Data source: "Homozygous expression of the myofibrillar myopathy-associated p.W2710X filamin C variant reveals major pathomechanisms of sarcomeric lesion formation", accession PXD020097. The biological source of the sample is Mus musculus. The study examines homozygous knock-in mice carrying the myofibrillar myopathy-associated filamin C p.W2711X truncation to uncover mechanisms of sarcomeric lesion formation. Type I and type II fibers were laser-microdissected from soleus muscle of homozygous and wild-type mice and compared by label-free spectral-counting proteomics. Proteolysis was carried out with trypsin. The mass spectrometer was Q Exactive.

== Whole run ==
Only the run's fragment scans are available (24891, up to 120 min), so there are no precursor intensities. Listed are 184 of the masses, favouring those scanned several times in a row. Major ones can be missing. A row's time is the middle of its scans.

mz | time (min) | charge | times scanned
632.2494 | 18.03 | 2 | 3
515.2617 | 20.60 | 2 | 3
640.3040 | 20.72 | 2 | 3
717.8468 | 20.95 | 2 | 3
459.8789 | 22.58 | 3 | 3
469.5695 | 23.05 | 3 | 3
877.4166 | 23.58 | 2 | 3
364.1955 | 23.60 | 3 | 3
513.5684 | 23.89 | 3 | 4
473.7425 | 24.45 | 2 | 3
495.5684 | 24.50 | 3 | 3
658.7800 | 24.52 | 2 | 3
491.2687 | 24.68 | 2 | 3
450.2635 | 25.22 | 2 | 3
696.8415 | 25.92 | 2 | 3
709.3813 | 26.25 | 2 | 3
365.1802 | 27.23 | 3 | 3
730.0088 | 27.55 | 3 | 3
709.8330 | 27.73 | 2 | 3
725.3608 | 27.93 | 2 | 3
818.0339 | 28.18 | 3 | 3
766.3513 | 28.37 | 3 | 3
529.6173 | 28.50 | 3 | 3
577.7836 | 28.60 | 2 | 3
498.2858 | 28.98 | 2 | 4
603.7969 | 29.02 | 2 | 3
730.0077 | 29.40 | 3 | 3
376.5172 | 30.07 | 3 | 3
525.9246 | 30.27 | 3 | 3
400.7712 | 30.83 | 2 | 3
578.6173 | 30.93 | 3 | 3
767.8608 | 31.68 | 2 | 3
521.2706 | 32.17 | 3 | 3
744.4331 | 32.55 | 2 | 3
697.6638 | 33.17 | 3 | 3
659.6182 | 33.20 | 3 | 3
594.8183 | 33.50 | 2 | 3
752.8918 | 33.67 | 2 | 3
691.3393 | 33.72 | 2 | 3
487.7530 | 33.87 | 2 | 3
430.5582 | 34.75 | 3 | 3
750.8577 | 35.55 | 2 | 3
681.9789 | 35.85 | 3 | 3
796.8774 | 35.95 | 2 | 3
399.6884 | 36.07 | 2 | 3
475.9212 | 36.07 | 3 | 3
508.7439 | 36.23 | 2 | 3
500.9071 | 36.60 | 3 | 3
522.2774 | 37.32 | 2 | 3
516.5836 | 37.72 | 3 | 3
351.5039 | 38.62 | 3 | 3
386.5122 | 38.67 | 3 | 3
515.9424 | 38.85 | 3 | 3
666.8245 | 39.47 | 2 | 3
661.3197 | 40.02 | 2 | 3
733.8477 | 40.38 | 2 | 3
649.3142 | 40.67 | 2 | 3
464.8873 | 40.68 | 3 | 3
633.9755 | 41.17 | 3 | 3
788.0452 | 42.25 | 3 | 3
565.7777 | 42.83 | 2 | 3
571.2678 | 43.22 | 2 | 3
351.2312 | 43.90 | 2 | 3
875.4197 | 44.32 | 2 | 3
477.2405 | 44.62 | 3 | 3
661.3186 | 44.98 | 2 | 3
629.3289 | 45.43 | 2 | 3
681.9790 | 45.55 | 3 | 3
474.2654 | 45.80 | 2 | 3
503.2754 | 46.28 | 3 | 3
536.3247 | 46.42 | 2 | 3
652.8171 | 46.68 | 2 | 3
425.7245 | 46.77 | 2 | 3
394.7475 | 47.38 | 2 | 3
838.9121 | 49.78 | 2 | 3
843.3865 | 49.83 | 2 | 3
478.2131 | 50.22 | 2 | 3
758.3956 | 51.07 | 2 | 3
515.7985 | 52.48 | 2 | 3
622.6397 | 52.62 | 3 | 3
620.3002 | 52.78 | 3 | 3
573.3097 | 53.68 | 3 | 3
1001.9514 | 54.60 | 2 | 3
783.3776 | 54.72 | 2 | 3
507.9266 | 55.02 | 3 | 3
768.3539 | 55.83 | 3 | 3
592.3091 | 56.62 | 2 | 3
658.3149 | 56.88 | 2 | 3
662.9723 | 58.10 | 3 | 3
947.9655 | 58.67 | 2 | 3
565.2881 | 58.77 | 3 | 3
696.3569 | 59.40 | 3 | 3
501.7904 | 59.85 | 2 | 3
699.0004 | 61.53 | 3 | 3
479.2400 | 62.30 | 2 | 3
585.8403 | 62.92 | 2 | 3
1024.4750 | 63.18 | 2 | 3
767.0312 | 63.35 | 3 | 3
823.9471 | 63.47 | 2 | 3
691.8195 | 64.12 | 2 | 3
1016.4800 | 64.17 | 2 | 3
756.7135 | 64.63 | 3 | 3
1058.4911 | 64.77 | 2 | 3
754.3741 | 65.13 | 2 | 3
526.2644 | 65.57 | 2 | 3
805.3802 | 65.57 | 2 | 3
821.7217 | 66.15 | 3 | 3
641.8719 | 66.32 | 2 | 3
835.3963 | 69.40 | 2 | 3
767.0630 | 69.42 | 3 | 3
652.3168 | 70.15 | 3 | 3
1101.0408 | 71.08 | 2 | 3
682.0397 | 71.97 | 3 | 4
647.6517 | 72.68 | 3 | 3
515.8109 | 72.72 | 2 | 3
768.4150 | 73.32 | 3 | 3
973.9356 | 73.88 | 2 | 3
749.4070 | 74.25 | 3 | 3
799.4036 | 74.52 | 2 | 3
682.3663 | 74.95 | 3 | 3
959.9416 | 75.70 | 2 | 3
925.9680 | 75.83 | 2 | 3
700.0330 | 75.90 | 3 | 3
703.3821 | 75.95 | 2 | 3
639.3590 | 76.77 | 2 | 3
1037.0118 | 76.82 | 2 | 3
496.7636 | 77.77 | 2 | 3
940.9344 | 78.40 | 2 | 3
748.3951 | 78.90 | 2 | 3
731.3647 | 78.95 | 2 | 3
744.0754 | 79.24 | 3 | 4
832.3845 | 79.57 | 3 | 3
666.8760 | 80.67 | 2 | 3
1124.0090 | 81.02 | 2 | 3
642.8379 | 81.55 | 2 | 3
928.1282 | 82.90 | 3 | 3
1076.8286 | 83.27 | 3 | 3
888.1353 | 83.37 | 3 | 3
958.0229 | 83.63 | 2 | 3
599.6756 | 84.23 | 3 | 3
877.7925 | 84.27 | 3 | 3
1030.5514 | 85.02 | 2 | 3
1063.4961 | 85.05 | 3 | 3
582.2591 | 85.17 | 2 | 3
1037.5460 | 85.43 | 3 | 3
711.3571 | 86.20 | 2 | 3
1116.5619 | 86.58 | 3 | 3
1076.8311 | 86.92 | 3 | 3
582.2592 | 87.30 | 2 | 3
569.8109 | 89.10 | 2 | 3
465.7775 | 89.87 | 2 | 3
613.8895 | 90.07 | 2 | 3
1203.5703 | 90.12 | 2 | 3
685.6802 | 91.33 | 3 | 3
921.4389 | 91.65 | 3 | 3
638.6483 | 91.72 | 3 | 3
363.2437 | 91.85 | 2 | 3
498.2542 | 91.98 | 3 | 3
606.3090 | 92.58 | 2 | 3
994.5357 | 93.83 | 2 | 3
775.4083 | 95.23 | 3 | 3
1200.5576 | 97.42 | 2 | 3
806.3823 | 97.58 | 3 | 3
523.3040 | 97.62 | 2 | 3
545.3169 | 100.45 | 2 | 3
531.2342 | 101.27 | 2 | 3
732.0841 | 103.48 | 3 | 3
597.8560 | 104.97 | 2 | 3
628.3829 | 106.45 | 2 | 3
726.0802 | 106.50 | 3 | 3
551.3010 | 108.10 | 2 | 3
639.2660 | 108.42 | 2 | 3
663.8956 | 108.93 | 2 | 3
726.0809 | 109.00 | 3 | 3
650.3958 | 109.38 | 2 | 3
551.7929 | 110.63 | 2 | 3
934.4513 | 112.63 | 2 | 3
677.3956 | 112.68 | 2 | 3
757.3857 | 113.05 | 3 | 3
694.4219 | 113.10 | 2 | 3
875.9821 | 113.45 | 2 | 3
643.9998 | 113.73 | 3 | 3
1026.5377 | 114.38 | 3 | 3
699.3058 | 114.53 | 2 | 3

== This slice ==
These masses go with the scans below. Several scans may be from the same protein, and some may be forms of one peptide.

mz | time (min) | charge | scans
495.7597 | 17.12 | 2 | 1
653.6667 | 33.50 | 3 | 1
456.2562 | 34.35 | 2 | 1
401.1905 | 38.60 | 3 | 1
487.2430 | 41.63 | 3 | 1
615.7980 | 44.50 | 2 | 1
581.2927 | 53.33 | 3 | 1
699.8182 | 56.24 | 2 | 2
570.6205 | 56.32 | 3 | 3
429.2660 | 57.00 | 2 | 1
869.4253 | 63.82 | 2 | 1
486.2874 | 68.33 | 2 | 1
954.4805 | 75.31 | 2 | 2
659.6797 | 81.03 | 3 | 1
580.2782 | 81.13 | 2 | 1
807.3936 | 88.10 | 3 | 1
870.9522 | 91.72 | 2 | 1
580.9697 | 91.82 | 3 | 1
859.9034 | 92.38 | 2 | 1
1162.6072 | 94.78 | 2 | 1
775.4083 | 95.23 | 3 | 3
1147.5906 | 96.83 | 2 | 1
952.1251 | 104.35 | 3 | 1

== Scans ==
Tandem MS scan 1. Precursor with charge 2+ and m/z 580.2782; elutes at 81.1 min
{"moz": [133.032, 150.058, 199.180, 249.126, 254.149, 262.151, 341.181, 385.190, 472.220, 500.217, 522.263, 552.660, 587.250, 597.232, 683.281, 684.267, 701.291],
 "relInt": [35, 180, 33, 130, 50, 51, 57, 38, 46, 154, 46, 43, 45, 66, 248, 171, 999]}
Plausible peptides:
  SPGVMDNPLVM, probability 0.99
Protein: Myosin-7 (Myh7, Q91Z83)
Peak labels: y1 = 150.058, y2 = 249.126, b4 = 341.181, b5 = 472.220, b6 = 587.250, b7 = 701.291, b7-H2O = 683.281, b7-NH3 = 684.267, int PGV = 254.149, int PGVM = 385.190, int PGVMD = 500.217

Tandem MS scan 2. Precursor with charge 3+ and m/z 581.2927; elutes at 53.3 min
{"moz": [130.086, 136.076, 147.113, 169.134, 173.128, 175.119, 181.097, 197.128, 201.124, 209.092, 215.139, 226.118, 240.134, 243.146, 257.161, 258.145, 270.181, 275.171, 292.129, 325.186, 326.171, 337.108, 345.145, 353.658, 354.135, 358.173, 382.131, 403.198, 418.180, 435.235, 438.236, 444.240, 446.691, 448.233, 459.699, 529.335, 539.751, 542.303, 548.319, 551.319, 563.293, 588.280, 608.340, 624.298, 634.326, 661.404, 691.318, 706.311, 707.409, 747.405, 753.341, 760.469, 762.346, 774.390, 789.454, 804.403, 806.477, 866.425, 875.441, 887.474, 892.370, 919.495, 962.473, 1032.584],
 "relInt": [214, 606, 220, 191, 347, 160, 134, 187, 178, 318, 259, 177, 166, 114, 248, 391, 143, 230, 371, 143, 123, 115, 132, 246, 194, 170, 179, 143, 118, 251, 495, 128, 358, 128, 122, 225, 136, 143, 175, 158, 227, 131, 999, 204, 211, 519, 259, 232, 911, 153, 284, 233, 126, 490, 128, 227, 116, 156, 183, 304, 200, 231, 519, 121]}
Plausible peptides:
  NKDPLNETVVGLYQK and an aluminium ion in place of three protons (+23.958 Da), position not fixed by the fragments, probability 0.90
Protein: Myosin-7 (Myh7, Q91Z83) (or a close relative)
Peak labels: y1 = 147.113, y2 = 275.171, y3 = 438.236, y4 = 551.319, y5 = 608.340, y6 = 707.409, y7 = 806.477, b2 = 243.146, b3 = 382.131, b6 = 706.311, b6 2+ = 353.658, b7 2+ = 418.180, y1-NH3 = 130.086, y2-H2O = 257.161, y2-NH3 = 258.145, y7-NH3 = 789.454, b2-NH3 = 226.118, b6-NH3 2+ = 345.145, b8-H2O 2+ = 459.699, a3 = 354.135, int VGL = 270.181, int PLN = 325.186, Imm-Y = 136.076

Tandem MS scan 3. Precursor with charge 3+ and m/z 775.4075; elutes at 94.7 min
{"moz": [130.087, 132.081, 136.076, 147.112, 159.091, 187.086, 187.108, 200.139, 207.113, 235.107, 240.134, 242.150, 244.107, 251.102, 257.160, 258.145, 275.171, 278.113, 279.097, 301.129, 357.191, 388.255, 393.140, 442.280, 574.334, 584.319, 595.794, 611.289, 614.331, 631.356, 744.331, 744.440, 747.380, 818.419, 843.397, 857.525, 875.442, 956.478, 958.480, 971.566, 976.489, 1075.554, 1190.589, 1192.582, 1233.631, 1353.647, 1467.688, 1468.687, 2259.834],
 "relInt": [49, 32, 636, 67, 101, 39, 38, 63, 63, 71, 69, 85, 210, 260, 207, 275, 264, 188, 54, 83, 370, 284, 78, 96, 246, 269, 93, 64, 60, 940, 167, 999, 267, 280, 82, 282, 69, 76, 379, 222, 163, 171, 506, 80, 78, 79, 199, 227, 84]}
Plausible peptides:
  FSLVHYAGTVDYNILGWLQK, probability 0.99
Protein: Myosin-7 (Myh7, Q91Z83)
Peak labels: y1 = 147.112, y2 = 275.171, y3 = 388.255, y4 = 574.334, y5 = 631.356, y6 = 744.440, y7 = 857.525, y8 = 971.566, b2 = 235.107, b5 = 584.319, b6 = 747.380, b7 = 818.419, b8 = 875.442, b9 = 976.489, b10 = 1075.554, b11 = 1190.589, b11 2+ = 595.794, b12 = 1353.647, b13 = 1467.688, y1-NH3 = 130.087, y2-H2O = 257.160, y2-NH3 = 258.145, y5-NH3 = 614.331, b9-H2O = 958.480, a2 = 207.113, int LQ = 242.150, int GW = 244.107, int DY-CO = 251.102, int YN = 278.113, int DY = 279.097, int HY = 301.129, int LGW = 357.191, int DYN = 393.140, Imm-Y = 136.076, Imm-W = 159.091, b13 isotope = 1468.687

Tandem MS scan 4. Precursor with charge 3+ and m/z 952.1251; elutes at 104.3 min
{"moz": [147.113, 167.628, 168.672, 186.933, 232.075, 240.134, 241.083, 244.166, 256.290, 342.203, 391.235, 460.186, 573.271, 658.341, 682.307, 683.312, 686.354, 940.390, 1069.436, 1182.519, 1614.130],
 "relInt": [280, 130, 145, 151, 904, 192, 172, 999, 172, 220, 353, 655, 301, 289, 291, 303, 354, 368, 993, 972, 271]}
Plausible peptides:
  AC[Carbamidomethyl]IDLIEKPMGIMSILEEEC[Carbamidomethyl]MFPK, probability 0.90
Protein: Myosin-7 (Myh7, Q91Z83) (or a close relative)
Peak labels: y1 = 147.113, y2 = 244.166, y3 = 391.235, y5 = 682.307, y7 = 940.390, y8 = 1069.436, y9 = 1182.519, b2 = 232.075, b4 = 460.186, b5 = 573.271, b6 = 686.354, y11-NH3 2+ = 683.312, int IDL = 342.203

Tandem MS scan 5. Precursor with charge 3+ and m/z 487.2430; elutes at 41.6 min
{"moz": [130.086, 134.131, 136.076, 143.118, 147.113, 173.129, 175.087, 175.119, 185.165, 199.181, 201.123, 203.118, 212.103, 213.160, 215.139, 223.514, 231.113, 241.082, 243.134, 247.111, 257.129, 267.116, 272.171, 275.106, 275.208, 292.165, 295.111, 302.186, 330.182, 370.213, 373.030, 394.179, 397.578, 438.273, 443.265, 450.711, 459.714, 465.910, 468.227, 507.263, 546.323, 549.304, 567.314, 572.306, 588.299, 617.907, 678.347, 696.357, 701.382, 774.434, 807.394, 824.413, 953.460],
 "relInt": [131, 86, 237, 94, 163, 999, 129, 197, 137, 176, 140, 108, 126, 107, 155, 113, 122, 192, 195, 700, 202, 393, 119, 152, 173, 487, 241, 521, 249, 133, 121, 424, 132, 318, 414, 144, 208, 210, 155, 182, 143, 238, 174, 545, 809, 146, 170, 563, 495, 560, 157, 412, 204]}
Plausible peptides:
  M[Oxidation]FVLEQEEYKK, probability 0.99
Protein: Myosin-7 (Myh7, Q91Z83) (or a close relative)
Peak labels: y1 = 147.113, y2 = 275.208, y3 = 438.273, y4 = 567.314, y5 = 696.357, y6 = 824.413, y7 = 953.460, b2 = 295.111, b3 = 394.179, b4 = 507.263, y1-NH3 = 130.086, y4-H2O = 549.304, y5-H2O = 678.347, y6-NH3 = 807.394, y7-H2O 2+ = 468.227, b2-CH4SO = 231.113, b3-CH4SO = 330.182, b4-CH4SO = 443.265, b5-CH4SO = 572.306, a2 = 267.116, precursor-CH4SO 3+ = 465.910, Imm-Y = 136.076

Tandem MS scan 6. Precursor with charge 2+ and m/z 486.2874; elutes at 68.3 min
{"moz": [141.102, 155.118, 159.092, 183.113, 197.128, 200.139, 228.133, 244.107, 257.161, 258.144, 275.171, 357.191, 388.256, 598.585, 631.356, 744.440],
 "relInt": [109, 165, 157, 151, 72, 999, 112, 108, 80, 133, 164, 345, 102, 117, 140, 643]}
Compared with scan 3, the neutral mass is about 1352.64 Da lighter. The peaks in common include scan 3's y2, y3, y5 and y6.
Plausible peptides:
  NILGWLQK, probability 0.99
Protein: Myosin-7 (Myh7, Q91Z83)
Peak labels: y2 = 275.171, y3 = 388.256, y5 = 631.356, y6 = 744.440, b2 = 228.133, y2-H2O = 257.161, y2-NH3 = 258.144, a2 = 200.139, int GW = 244.107, int LGW = 357.191, Imm-W = 159.092

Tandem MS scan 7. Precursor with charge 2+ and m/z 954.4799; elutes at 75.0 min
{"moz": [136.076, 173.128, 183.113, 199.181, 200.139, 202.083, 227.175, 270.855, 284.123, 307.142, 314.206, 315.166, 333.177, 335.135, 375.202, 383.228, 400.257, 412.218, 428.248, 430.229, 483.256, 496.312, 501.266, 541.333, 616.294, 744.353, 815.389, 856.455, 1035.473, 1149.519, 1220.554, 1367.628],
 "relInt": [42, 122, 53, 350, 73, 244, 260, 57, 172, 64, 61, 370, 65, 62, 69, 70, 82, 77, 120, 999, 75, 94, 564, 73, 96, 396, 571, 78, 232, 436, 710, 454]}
Plausible peptides: not identified

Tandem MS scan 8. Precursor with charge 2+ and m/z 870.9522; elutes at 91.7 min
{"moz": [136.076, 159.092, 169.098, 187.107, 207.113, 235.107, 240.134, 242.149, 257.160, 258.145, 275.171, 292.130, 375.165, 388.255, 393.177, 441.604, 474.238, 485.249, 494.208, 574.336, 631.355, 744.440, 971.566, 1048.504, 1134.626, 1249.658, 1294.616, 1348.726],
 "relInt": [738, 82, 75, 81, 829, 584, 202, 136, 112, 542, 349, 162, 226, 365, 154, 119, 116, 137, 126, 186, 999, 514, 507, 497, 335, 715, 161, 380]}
Against scan 3, the neutral mass is about 583.31 Da lighter. Recurring here: that scan's y2, y3, y4, y5, y6 and y8. Shifted by that mass: that scan's b7 to 235.107 (b2 here), b8 to 292.130 (b3 here), b9 to 393.177 (b4 here).
Plausible peptides:
  YAGTVDYNILGWLQK, probability 0.99
Protein: Myosin-7 (Myh7, Q91Z83)
Peak labels: y2 = 275.171, y3 = 388.255, y4 = 574.336, y5 = 631.355, y6 = 744.440, y8 = 971.566, y9 = 1134.626, y10 = 1249.658, y11 = 1348.726, b2 = 235.107, b3 = 292.130, b4 = 393.177, y2-H2O = 257.160, y2-NH3 = 258.145, b4-H2O = 375.165, b5-H2O = 474.238, a2 = 207.113, int LQ = 242.149, int GWLQ = 485.249, Imm-Y = 136.076, Imm-W = 159.092

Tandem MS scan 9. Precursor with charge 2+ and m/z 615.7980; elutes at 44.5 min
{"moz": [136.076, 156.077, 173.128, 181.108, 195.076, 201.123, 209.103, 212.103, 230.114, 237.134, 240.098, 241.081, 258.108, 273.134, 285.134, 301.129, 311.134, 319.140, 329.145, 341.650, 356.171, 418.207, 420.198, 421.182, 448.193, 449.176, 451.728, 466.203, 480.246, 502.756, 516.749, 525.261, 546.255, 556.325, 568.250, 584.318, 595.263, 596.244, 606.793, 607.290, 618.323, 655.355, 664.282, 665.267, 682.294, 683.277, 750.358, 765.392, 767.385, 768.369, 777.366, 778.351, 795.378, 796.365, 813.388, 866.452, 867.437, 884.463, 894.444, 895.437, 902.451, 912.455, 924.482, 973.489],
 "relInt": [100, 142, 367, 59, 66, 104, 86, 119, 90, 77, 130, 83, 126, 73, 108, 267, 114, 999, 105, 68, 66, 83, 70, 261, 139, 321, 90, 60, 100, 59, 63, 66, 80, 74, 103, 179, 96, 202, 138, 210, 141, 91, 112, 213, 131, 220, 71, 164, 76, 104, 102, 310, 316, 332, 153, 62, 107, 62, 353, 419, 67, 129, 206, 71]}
Plausible peptides:
  QEAHFSLVHY, probability 0.99
Protein: Myosin-7 (Myh7, Q91Z83) (or a close relative)
Peak labels: y2 = 319.140, y3 = 418.207, y5 = 618.323, y6 = 765.392, y7 = 902.451, y7 2+ = 451.728, y8 = 973.489, b2 = 258.108, b3 = 329.145, b4 = 466.203, b7 = 813.388, b8 = 912.455, b9 2+ = 525.261, y2-H2O = 301.129, b2-H2O = 240.098, b2-NH3 = 241.081, b3-H2O = 311.134, b4-H2O = 448.193, b4-NH3 = 449.176, b5-H2O = 595.263, b5-NH3 = 596.244, b6-H2O = 682.294, b6-NH3 = 683.277, b6-H2O 2+ = 341.650, b7-H2O = 795.378, b7-NH3 = 796.365, b8-H2O = 894.444, b8-NH3 = 895.437, b9-NH3 2+ = 516.749, a2 = 230.114, a8 = 884.463, precursor-H2O 2+ = 606.793, precursor-NH3 2+ = 607.290, int SL-CO = 173.128, int AH-CO = 181.108, int SL = 201.123, int AH = 209.103, int VH = 237.134, int HF = 285.134, int AHF = 356.171, Imm-Y = 136.076

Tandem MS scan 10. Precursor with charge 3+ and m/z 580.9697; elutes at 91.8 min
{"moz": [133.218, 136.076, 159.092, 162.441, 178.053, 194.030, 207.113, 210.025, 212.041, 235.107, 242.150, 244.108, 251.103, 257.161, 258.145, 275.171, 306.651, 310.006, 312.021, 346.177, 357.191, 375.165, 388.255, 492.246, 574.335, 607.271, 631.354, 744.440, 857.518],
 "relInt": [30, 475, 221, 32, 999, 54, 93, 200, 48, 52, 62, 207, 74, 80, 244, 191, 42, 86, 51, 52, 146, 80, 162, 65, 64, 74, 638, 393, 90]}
Same neutral mass as scan 8, in a different charge state and at about the same time. Recurring here: that scan's b2, y2, y3, y4, y5 and y6.
Plausible peptides:
  YAGTVDYNILGWLQK, probability 0.99
Protein: Myosin-7 (Myh7, Q91Z83)
Peak labels: y2 = 275.171, y3 = 388.255, y4 = 574.335, y5 = 631.354, y6 = 744.440, y7 = 857.518, b2 = 235.107, b5 = 492.246, b6 = 607.271, y2-H2O = 257.161, y2-NH3 = 258.145, b4-H2O = 375.165, a2 = 207.113, int LQ = 242.150, int GW = 244.108, int LGW = 357.191, Imm-Y = 136.076, Imm-W = 159.092

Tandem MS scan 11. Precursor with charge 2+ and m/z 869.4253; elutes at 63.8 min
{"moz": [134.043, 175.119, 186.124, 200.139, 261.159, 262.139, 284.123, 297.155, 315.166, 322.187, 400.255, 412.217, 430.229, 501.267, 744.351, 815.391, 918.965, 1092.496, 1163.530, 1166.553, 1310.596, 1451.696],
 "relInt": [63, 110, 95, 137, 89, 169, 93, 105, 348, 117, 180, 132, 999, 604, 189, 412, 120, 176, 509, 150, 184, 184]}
Plausible peptides:
  LSNLFANYAGADAPADK, probability 0.99
Protein: Myosin-7 (Myh7, Q91Z83)
Peak labels: y2 = 262.139, y4 = 430.229, y5 = 501.267, y8 = 744.351, y9 = 815.391, y11 = 1092.496, y12 = 1163.530, y13 = 1310.596, b3 = 315.166, y4-H2O = 412.217, b3-H2O = 297.155, int LF = 261.159, int DAP = 284.123

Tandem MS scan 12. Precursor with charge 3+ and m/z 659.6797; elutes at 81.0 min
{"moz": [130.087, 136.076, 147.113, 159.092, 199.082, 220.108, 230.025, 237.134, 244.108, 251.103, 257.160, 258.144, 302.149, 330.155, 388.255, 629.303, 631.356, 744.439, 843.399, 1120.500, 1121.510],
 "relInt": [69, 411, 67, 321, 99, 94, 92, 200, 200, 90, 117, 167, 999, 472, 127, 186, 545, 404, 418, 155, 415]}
Relative to scan 8, the neutral mass is about 236.13 Da heavier. The peaks in common include that scan's y3, y5 and y6. Moved by the same mass: scan 8's b4 to 629.303 (b6 here).
Plausible peptides:
  VHYAGTVDYNILGWLQK, probability 0.99
Protein: Myosin-7 (Myh7, Q91Z83)
Peak labels: y1 = 147.113, y3 = 388.255, y5 = 631.356, y6 = 744.439, b2 = 237.134, b6 = 629.303, b8 = 843.399, b10 = 1120.500, y1-NH3 = 130.087, y2-H2O = 257.160, y2-NH3 = 258.144, int GW = 244.108, Imm-Y = 136.076, Imm-W = 159.092

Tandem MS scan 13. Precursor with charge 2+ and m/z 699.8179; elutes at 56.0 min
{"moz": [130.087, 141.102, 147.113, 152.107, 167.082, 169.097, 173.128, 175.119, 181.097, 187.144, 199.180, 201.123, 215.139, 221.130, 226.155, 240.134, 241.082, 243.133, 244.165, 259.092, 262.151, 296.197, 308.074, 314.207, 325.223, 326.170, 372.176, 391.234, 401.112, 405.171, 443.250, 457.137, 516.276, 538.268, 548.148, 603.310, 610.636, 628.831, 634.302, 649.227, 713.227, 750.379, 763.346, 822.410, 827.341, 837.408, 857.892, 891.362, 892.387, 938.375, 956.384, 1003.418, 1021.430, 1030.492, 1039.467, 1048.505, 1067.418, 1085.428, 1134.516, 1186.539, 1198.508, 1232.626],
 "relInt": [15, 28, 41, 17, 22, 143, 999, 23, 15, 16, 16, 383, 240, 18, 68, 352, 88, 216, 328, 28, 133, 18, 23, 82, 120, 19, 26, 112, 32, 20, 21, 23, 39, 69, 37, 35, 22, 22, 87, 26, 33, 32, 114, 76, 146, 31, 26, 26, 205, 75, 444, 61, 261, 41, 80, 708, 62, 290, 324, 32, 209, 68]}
Relative to scan 4, this peptide measures about 1455.73 Da lighter. Recurring here: that scan's y1, y2 and y3.
Plausible peptides:
  SILEEEC[Carbamidomethyl]M[Oxidation]FPK, probability 0.99
Protein: Myosin-7 (Myh7, Q91Z83) (or a close relative)
Peak labels: y1 = 147.113, y2 = 244.165, y3 = 391.234, y4 = 538.268, y6 = 827.341, y7 = 956.384, y8 = 1085.428, y9 = 1198.508, b2 = 201.123, b3 = 314.207, b4 = 443.250, y1-NH3 = 130.087, y2-H2O = 226.155, y5-CH4SO = 634.302, y6-CH4SO = 763.346, y6-H2O 2+ = 405.171, y7-CH4SO = 892.387, y7-H2O = 938.375, y8-CH4SO = 1021.430, y8-H2O = 1067.418, y9-CH4SO = 1134.516, b3-H2O = 296.197, a2 = 173.128, int LE-CO = 215.139, int EE-H2O = 241.082, int LE = 243.133, int EE = 259.092, int C[Carbamidomethyl]M[Oxidation] = 308.074, int LEE = 372.176

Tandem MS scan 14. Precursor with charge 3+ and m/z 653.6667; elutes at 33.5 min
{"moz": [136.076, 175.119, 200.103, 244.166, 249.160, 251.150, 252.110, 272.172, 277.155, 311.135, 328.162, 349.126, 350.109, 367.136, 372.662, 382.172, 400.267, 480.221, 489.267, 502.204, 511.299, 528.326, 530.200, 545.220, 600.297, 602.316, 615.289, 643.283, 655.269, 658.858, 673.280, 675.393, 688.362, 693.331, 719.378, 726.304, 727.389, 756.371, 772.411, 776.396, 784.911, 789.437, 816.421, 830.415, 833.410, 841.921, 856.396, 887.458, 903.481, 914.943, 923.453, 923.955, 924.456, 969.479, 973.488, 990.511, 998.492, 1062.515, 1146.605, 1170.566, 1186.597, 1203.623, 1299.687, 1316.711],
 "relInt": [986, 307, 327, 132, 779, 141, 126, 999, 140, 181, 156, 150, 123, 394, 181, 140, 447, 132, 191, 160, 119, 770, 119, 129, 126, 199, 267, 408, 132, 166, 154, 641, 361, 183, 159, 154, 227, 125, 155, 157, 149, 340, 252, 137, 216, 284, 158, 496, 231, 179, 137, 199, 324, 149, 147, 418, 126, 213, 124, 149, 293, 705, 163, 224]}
Plausible peptides:
  LYDNHLGK[Formyl]SNNFQKPR, probability 0.90
Protein: Myosin-7 (Myh7, Q91Z83) (or a close relative)
Peak labels: y1 = 175.119, y2 = 272.172, y3 = 400.267, y4 = 528.326, y5 = 675.393, y6 = 789.437, y7 = 903.481, y8 = 990.511, y9 = 1146.605, y10 = 1203.623, y10 2+ = 602.316, y11 = 1316.711, y11 2+ = 658.858, y12 2+ = 727.389, y14 2+ = 841.921, y15 2+ = 923.453, b2 = 277.155, b5 = 643.283, b6 = 756.371, b8 = 969.479, y4-NH3 = 511.299, y6-NH3 = 772.411, y8-NH3 = 973.488, y10-NH3 = 1186.597, y11-NH3 = 1299.687, y14-NH3 2+ = 833.410, y15-NH3 2+ = 914.943, a2 = 249.160, a5 = 615.289, int HL = 251.150, int NH = 252.110, int DNH = 367.136, int DNHL = 480.221, int YDNH = 530.200, Imm-Y = 136.076, y15 2+ isotope = 923.955, y15 2+ 2nd isotope = 924.456

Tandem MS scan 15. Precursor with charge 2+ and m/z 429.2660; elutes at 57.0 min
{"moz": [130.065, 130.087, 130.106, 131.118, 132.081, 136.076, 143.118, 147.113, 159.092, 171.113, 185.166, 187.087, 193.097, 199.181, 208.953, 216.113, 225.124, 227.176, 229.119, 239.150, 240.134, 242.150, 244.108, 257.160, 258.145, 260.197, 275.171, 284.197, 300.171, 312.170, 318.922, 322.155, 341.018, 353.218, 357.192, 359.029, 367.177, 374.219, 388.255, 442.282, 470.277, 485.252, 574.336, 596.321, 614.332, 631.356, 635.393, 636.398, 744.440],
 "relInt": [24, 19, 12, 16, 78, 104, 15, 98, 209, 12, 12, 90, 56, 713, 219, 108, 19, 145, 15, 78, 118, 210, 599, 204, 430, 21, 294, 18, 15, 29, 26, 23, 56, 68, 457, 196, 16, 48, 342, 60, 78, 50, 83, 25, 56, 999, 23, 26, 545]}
Against scan 6, the neutral mass is about 114.04 Da lighter. The peaks in common include that scan's y2, y3, y5 and y6.
Plausible peptides:
  ILGWLQK, probability 0.99
Protein: Myosin-7 (Myh7, Q91Z83)
Peak labels: y1 = 147.113, y2 = 275.171, y3 = 388.255, y4 = 574.336, y5 = 631.356, y6 = 744.440, b2 = 227.176, b3 = 284.197, b4 = 470.277, y1-NH3 = 130.087, y2-H2O = 257.160, y2-NH3 = 258.145, y5-NH3 = 614.332, a2 = 199.181, a4 = 442.282, int LG-CO = 143.118, int LG = 171.113, int GW-CO = 216.113, int LQ = 242.150, int GW = 244.108, int WL = 300.171, int LGW = 357.192, int GWLQ = 485.252, Imm-W = 159.092

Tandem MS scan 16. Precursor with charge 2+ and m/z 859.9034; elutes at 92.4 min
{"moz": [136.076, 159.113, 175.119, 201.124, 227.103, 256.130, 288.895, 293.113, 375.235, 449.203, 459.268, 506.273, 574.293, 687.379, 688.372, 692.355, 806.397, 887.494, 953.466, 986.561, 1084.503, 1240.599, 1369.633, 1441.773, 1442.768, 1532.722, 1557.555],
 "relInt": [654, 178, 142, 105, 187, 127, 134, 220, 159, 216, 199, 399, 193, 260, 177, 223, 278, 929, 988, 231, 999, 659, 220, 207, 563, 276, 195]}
Plausible peptides:
  SVYEK[Formyl]MFNWMVTR, probability 0.90
Protein: Myosin-7 (Myh7, Q91Z83) (or a close relative)
Peak labels: y1 = 175.119, y3 = 375.235, y4 = 506.273, y5 = 692.355, y6 = 806.397, y7 = 953.466, y8 = 1084.503, y9 = 1240.599, y10 = 1369.633, a2 = 159.113, int VT = 201.124, int YE = 293.113, int YEK[Formyl] = 449.203, Imm-Y = 136.076

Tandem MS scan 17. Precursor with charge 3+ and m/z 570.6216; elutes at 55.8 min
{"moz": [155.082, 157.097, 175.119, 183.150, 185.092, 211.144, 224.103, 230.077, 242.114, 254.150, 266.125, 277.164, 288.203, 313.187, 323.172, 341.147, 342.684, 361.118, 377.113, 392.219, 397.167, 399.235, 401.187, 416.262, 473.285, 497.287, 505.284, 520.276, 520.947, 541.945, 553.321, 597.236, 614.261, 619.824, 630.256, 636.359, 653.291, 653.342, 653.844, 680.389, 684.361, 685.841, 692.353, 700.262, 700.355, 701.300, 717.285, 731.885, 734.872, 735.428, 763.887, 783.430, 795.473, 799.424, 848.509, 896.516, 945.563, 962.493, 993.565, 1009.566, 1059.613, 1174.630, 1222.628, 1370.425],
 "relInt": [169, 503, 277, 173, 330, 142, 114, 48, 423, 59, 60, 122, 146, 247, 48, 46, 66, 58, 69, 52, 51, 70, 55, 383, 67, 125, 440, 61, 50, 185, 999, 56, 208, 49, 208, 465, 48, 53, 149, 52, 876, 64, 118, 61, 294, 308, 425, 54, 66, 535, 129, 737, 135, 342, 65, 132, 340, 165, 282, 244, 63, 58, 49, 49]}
Plausible peptides:
  SPGVM[Oxidation]DNPLVMHQLR, probability 0.99
Protein: Myosin-7 (Myh7, Q91Z83)
Peak labels: y1 = 175.119, y2 = 288.203, y3 = 416.262, y4 = 553.321, y4 2+ = 277.164, y5 = 684.361, y5 2+ = 342.684, y6 = 783.430, y6 2+ = 392.219, y7 = 896.516, y8 = 993.565, y8 2+ = 497.287, y10 = 1222.628, y12 2+ = 734.872, b2 = 185.092, b3 = 242.114, b7 = 717.285, y3-NH3 = 399.235, b3-H2O = 224.103, b4-H2O = 323.172, b7-CH4SO = 653.291, b7-NH3 = 700.262, b10-CH4SO = 962.493, a2 = 157.097, int PG = 155.082, int PL-CO = 183.150, int PL = 211.144, int DN = 230.077, int PGV = 254.150, int HQ = 266.125, int M[Oxidation]DN = 377.113, int MHQ = 397.167, int PGVM[Oxidation] = 401.187, int PGVM[Oxidation]DN = 630.256

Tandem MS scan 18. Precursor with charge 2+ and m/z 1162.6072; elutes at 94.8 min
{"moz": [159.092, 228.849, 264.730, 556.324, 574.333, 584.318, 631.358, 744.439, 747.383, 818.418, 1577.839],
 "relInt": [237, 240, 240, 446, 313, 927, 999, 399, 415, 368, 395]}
The same neutral mass as scan 3, at another charge and at about the same time. Recurring here: scan 3's b5, b6, b7, y4, y5 and y6.
Plausible peptides:
  FSLVHYAGTVDYNILGWLQK, probability 0.90
Protein: Myosin-7 (Myh7, Q91Z83)
Peak labels: y4 = 574.333, y5 = 631.358, y6 = 744.439, y14 = 1577.839, b5 = 584.318, b6 = 747.383, b7 = 818.418, y4-H2O = 556.324, Imm-W = 159.092

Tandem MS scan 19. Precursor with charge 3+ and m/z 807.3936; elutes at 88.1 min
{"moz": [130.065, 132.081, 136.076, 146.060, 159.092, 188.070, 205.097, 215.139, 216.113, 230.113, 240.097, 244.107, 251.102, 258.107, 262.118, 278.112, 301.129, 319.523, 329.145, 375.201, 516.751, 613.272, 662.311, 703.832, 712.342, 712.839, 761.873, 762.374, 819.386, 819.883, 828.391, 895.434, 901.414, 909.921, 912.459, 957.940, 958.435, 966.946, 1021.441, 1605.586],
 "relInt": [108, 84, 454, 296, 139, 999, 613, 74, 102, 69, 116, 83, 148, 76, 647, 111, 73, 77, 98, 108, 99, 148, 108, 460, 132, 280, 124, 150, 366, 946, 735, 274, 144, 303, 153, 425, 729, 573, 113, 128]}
Compared with scan 9, this peptide measures about 1189.58 Da heavier. Shared peaks include scan 9's b2, b3 and b8.
Plausible peptides:
  QEAHFSLVHYAGTVDYNILGW, probability 0.99
Protein: Myosin-7 (Myh7, Q91Z83)
Peak labels: y1 = 205.097, y2 = 262.118, y3 = 375.201, b2 = 258.107, b3 = 329.145, b5 = 613.272, b8 = 912.459, b15 2+ = 828.391, b16 2+ = 909.921, b17 2+ = 966.946, y2-H2O = 244.107, b2-H2O = 240.097, b8-NH3 = 895.434, b9-NH3 2+ = 516.751, b12-NH3 2+ = 662.311, b13-H2O 2+ = 712.342, b13-NH3 2+ = 712.839, b14-H2O 2+ = 761.873, b14-NH3 2+ = 762.374, b15-H2O 2+ = 819.386, b15-NH3 2+ = 819.883, b16-NH3 2+ = 901.414, b17-H2O 2+ = 957.940, b17-NH3 2+ = 958.435, a2 = 230.113, int YN = 278.112, int HY = 301.129, Imm-Y = 136.076, Imm-W = 159.092

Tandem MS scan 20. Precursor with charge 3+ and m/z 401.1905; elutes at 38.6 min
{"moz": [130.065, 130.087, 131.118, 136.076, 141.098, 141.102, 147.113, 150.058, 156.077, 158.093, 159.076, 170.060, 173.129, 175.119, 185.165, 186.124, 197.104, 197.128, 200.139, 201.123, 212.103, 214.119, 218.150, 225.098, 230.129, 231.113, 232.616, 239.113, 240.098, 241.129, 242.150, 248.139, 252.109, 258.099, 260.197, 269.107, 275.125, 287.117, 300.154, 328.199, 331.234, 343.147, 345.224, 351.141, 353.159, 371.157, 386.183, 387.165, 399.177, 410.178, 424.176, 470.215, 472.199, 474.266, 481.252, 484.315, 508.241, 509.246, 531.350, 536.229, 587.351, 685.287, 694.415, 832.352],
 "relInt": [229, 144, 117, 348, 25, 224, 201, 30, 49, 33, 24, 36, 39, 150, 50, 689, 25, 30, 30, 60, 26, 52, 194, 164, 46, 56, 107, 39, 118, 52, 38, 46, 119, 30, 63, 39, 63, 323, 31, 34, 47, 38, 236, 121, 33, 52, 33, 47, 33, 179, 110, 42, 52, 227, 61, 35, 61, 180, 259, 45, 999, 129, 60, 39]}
Plausible peptides:
  LQQFFNHHM, probability 0.85
Protein: Myosin-7 (Myh7, Q91Z83) (or a close relative)
Peak labels: y1 = 150.058, y2 = 287.117, y3 = 424.176, y5 = 685.287, y5 2+ = 343.147, y6 = 832.352, b2 = 242.150, y2-H2O = 269.107, y7-NH3 2+ = 472.199, y8-NH3 2+ = 536.229

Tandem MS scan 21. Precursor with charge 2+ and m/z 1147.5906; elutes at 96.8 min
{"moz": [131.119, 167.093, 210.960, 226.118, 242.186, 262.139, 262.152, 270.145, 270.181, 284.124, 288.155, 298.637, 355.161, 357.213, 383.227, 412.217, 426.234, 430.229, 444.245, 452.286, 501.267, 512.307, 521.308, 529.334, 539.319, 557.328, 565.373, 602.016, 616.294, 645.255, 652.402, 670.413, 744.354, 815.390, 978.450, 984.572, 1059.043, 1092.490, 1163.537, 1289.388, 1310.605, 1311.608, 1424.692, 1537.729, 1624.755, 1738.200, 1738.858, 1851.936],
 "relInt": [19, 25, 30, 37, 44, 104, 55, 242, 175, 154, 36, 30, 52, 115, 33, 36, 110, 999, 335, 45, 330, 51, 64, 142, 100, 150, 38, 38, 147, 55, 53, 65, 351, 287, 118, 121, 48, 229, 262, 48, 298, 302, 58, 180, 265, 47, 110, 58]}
Compared with scan 11, this peptide measures about 556.33 Da heavier. Recurring here: that scan's y2, y4, y5, y8, y9, y11, y12 and y13.
Plausible peptides:
  SSLK[Formyl]LLSNLFANYAGADAPADK, probability 0.90
Protein: Myosin-7 (Myh7, Q91Z83)
Peak labels: y2 = 262.139, y4 = 430.229, y5 = 501.267, y6 = 616.294, y8 = 744.354, y9 = 815.390, y10 = 978.450, y11 = 1092.490, y12 = 1163.537, y13 = 1310.605, y15 = 1537.729, y16 = 1624.755, b3 = 288.155, b4 = 444.245, b5 = 557.328, b6 = 670.413, b9 = 984.572, y4-H2O = 412.217, b3-H2O = 270.145, b4-H2O = 426.234, b5-H2O = 539.319, b6-H2O = 652.402, a5 = 529.334, int LK[Formyl]-CO = 242.186, int LK[Formyl] = 270.181, int DAP = 284.124, int ADAP = 355.161, int SLK[Formyl] = 357.213, y13 isotope = 1311.608

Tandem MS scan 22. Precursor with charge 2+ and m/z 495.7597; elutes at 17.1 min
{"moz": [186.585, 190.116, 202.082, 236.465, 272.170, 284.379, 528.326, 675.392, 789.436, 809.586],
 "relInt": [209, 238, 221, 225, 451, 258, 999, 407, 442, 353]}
Compared with scan 14, the neutral mass is about 968.47 Da lighter. Shared peaks include that scan's y2, y4, y5 and y6.
Plausible peptides:
  SNNFQKPR, probability 0.99
Protein: Myosin-7 (Myh7, Q91Z83) (or a close relative)
Peak labels: y2 = 272.170, y4 = 528.326, y5 = 675.392, y6 = 789.436, b2 = 202.082

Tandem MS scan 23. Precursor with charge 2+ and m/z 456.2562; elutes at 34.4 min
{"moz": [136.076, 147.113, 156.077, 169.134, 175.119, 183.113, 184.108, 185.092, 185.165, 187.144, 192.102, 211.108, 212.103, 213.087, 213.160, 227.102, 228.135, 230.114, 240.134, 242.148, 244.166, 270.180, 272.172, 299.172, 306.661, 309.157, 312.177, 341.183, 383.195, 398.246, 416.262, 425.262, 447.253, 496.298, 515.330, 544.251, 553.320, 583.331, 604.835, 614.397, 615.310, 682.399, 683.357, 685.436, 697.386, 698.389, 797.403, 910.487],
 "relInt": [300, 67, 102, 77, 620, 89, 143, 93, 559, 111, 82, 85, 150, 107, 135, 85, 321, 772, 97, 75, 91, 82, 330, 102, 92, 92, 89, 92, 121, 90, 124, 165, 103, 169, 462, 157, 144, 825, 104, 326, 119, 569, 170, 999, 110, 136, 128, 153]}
Plausible peptides:
  QTVSALHR, probability 0.99
Protein: Myosin-7 (Myh7, Q91Z83) (or a close relative)
Peak labels: y1 = 175.119, y2 = 312.177, y3 = 425.262, y4 = 496.298, y5 = 583.331, y6 = 682.399, b2 = 230.114, b2-H2O = 212.103, b2-NH3 = 213.087, precursor-H2O 2+ = 447.253

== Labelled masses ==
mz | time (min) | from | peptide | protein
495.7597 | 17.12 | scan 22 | SNNFQKPR | Myh7 (or a close relative)
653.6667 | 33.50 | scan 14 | LYDNHLGK[Formyl]SNNFQKPR | Myh7 (or a close relative)
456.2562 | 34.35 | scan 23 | QTVSALHR | Myh7 (or a close relative)
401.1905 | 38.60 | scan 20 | LQQFFNHHM | Myh7 (or a close relative)
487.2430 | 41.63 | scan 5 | M[Oxidation]FVLEQEEYKK | Myh7 (or a close relative)
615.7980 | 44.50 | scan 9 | QEAHFSLVHY | Myh7 (or a close relative)
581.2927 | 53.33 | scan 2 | NKDPLNETVVGLYQK plus an aluminium ion in place of three protons (+23.958 Da), site not determined | Myh7 (or a close relative)
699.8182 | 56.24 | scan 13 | SILEEEC[Carbamidomethyl]M[Oxidation]FPK | Myh7 (or a close relative)
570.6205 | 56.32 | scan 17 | SPGVM[Oxidation]DNPLVMHQLR | Myh7
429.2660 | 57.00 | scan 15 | ILGWLQK | Myh7
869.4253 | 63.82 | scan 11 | LSNLFANYAGADAPADK | Myh7
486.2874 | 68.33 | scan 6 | NILGWLQK | Myh7
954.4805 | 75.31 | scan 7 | unknown | -
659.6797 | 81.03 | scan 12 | VHYAGTVDYNILGWLQK | Myh7
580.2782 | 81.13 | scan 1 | SPGVMDNPLVM | Myh7
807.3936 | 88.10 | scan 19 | QEAHFSLVHYAGTVDYNILGW | Myh7
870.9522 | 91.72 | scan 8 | YAGTVDYNILGWLQK | Myh7
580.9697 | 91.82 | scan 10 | YAGTVDYNILGWLQK | Myh7
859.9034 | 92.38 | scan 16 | SVYEK[Formyl]MFNWMVTR | Myh7 (or a close relative)
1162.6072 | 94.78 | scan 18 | FSLVHYAGTVDYNILGWLQK | Myh7
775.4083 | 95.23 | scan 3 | FSLVHYAGTVDYNILGWLQK | Myh7
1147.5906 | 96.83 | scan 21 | SSLK[Formyl]LLSNLFANYAGADAPADK | Myh7
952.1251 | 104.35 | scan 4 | AC[Carbamidomethyl]IDLIEKPMGIMSILEEEC[Carbamidomethyl]MFPK | Myh7 (or a close relative)

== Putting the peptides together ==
- Scans 1, 2, 3, 4, 5, 6, 8, 9, 10, 11, 12, 13, 14, 15, 16, 17, 18, 19, 20, 21, 22 and 23: 20 peptides of Myosin-7 (Myh7, Q91Z83). These scans cover residues 430-442, 485-503, 519-542, 552-567, 573-633, 645-652 and 680-694 of its 1935 residues. 10 of the peptides could also come from a close relative.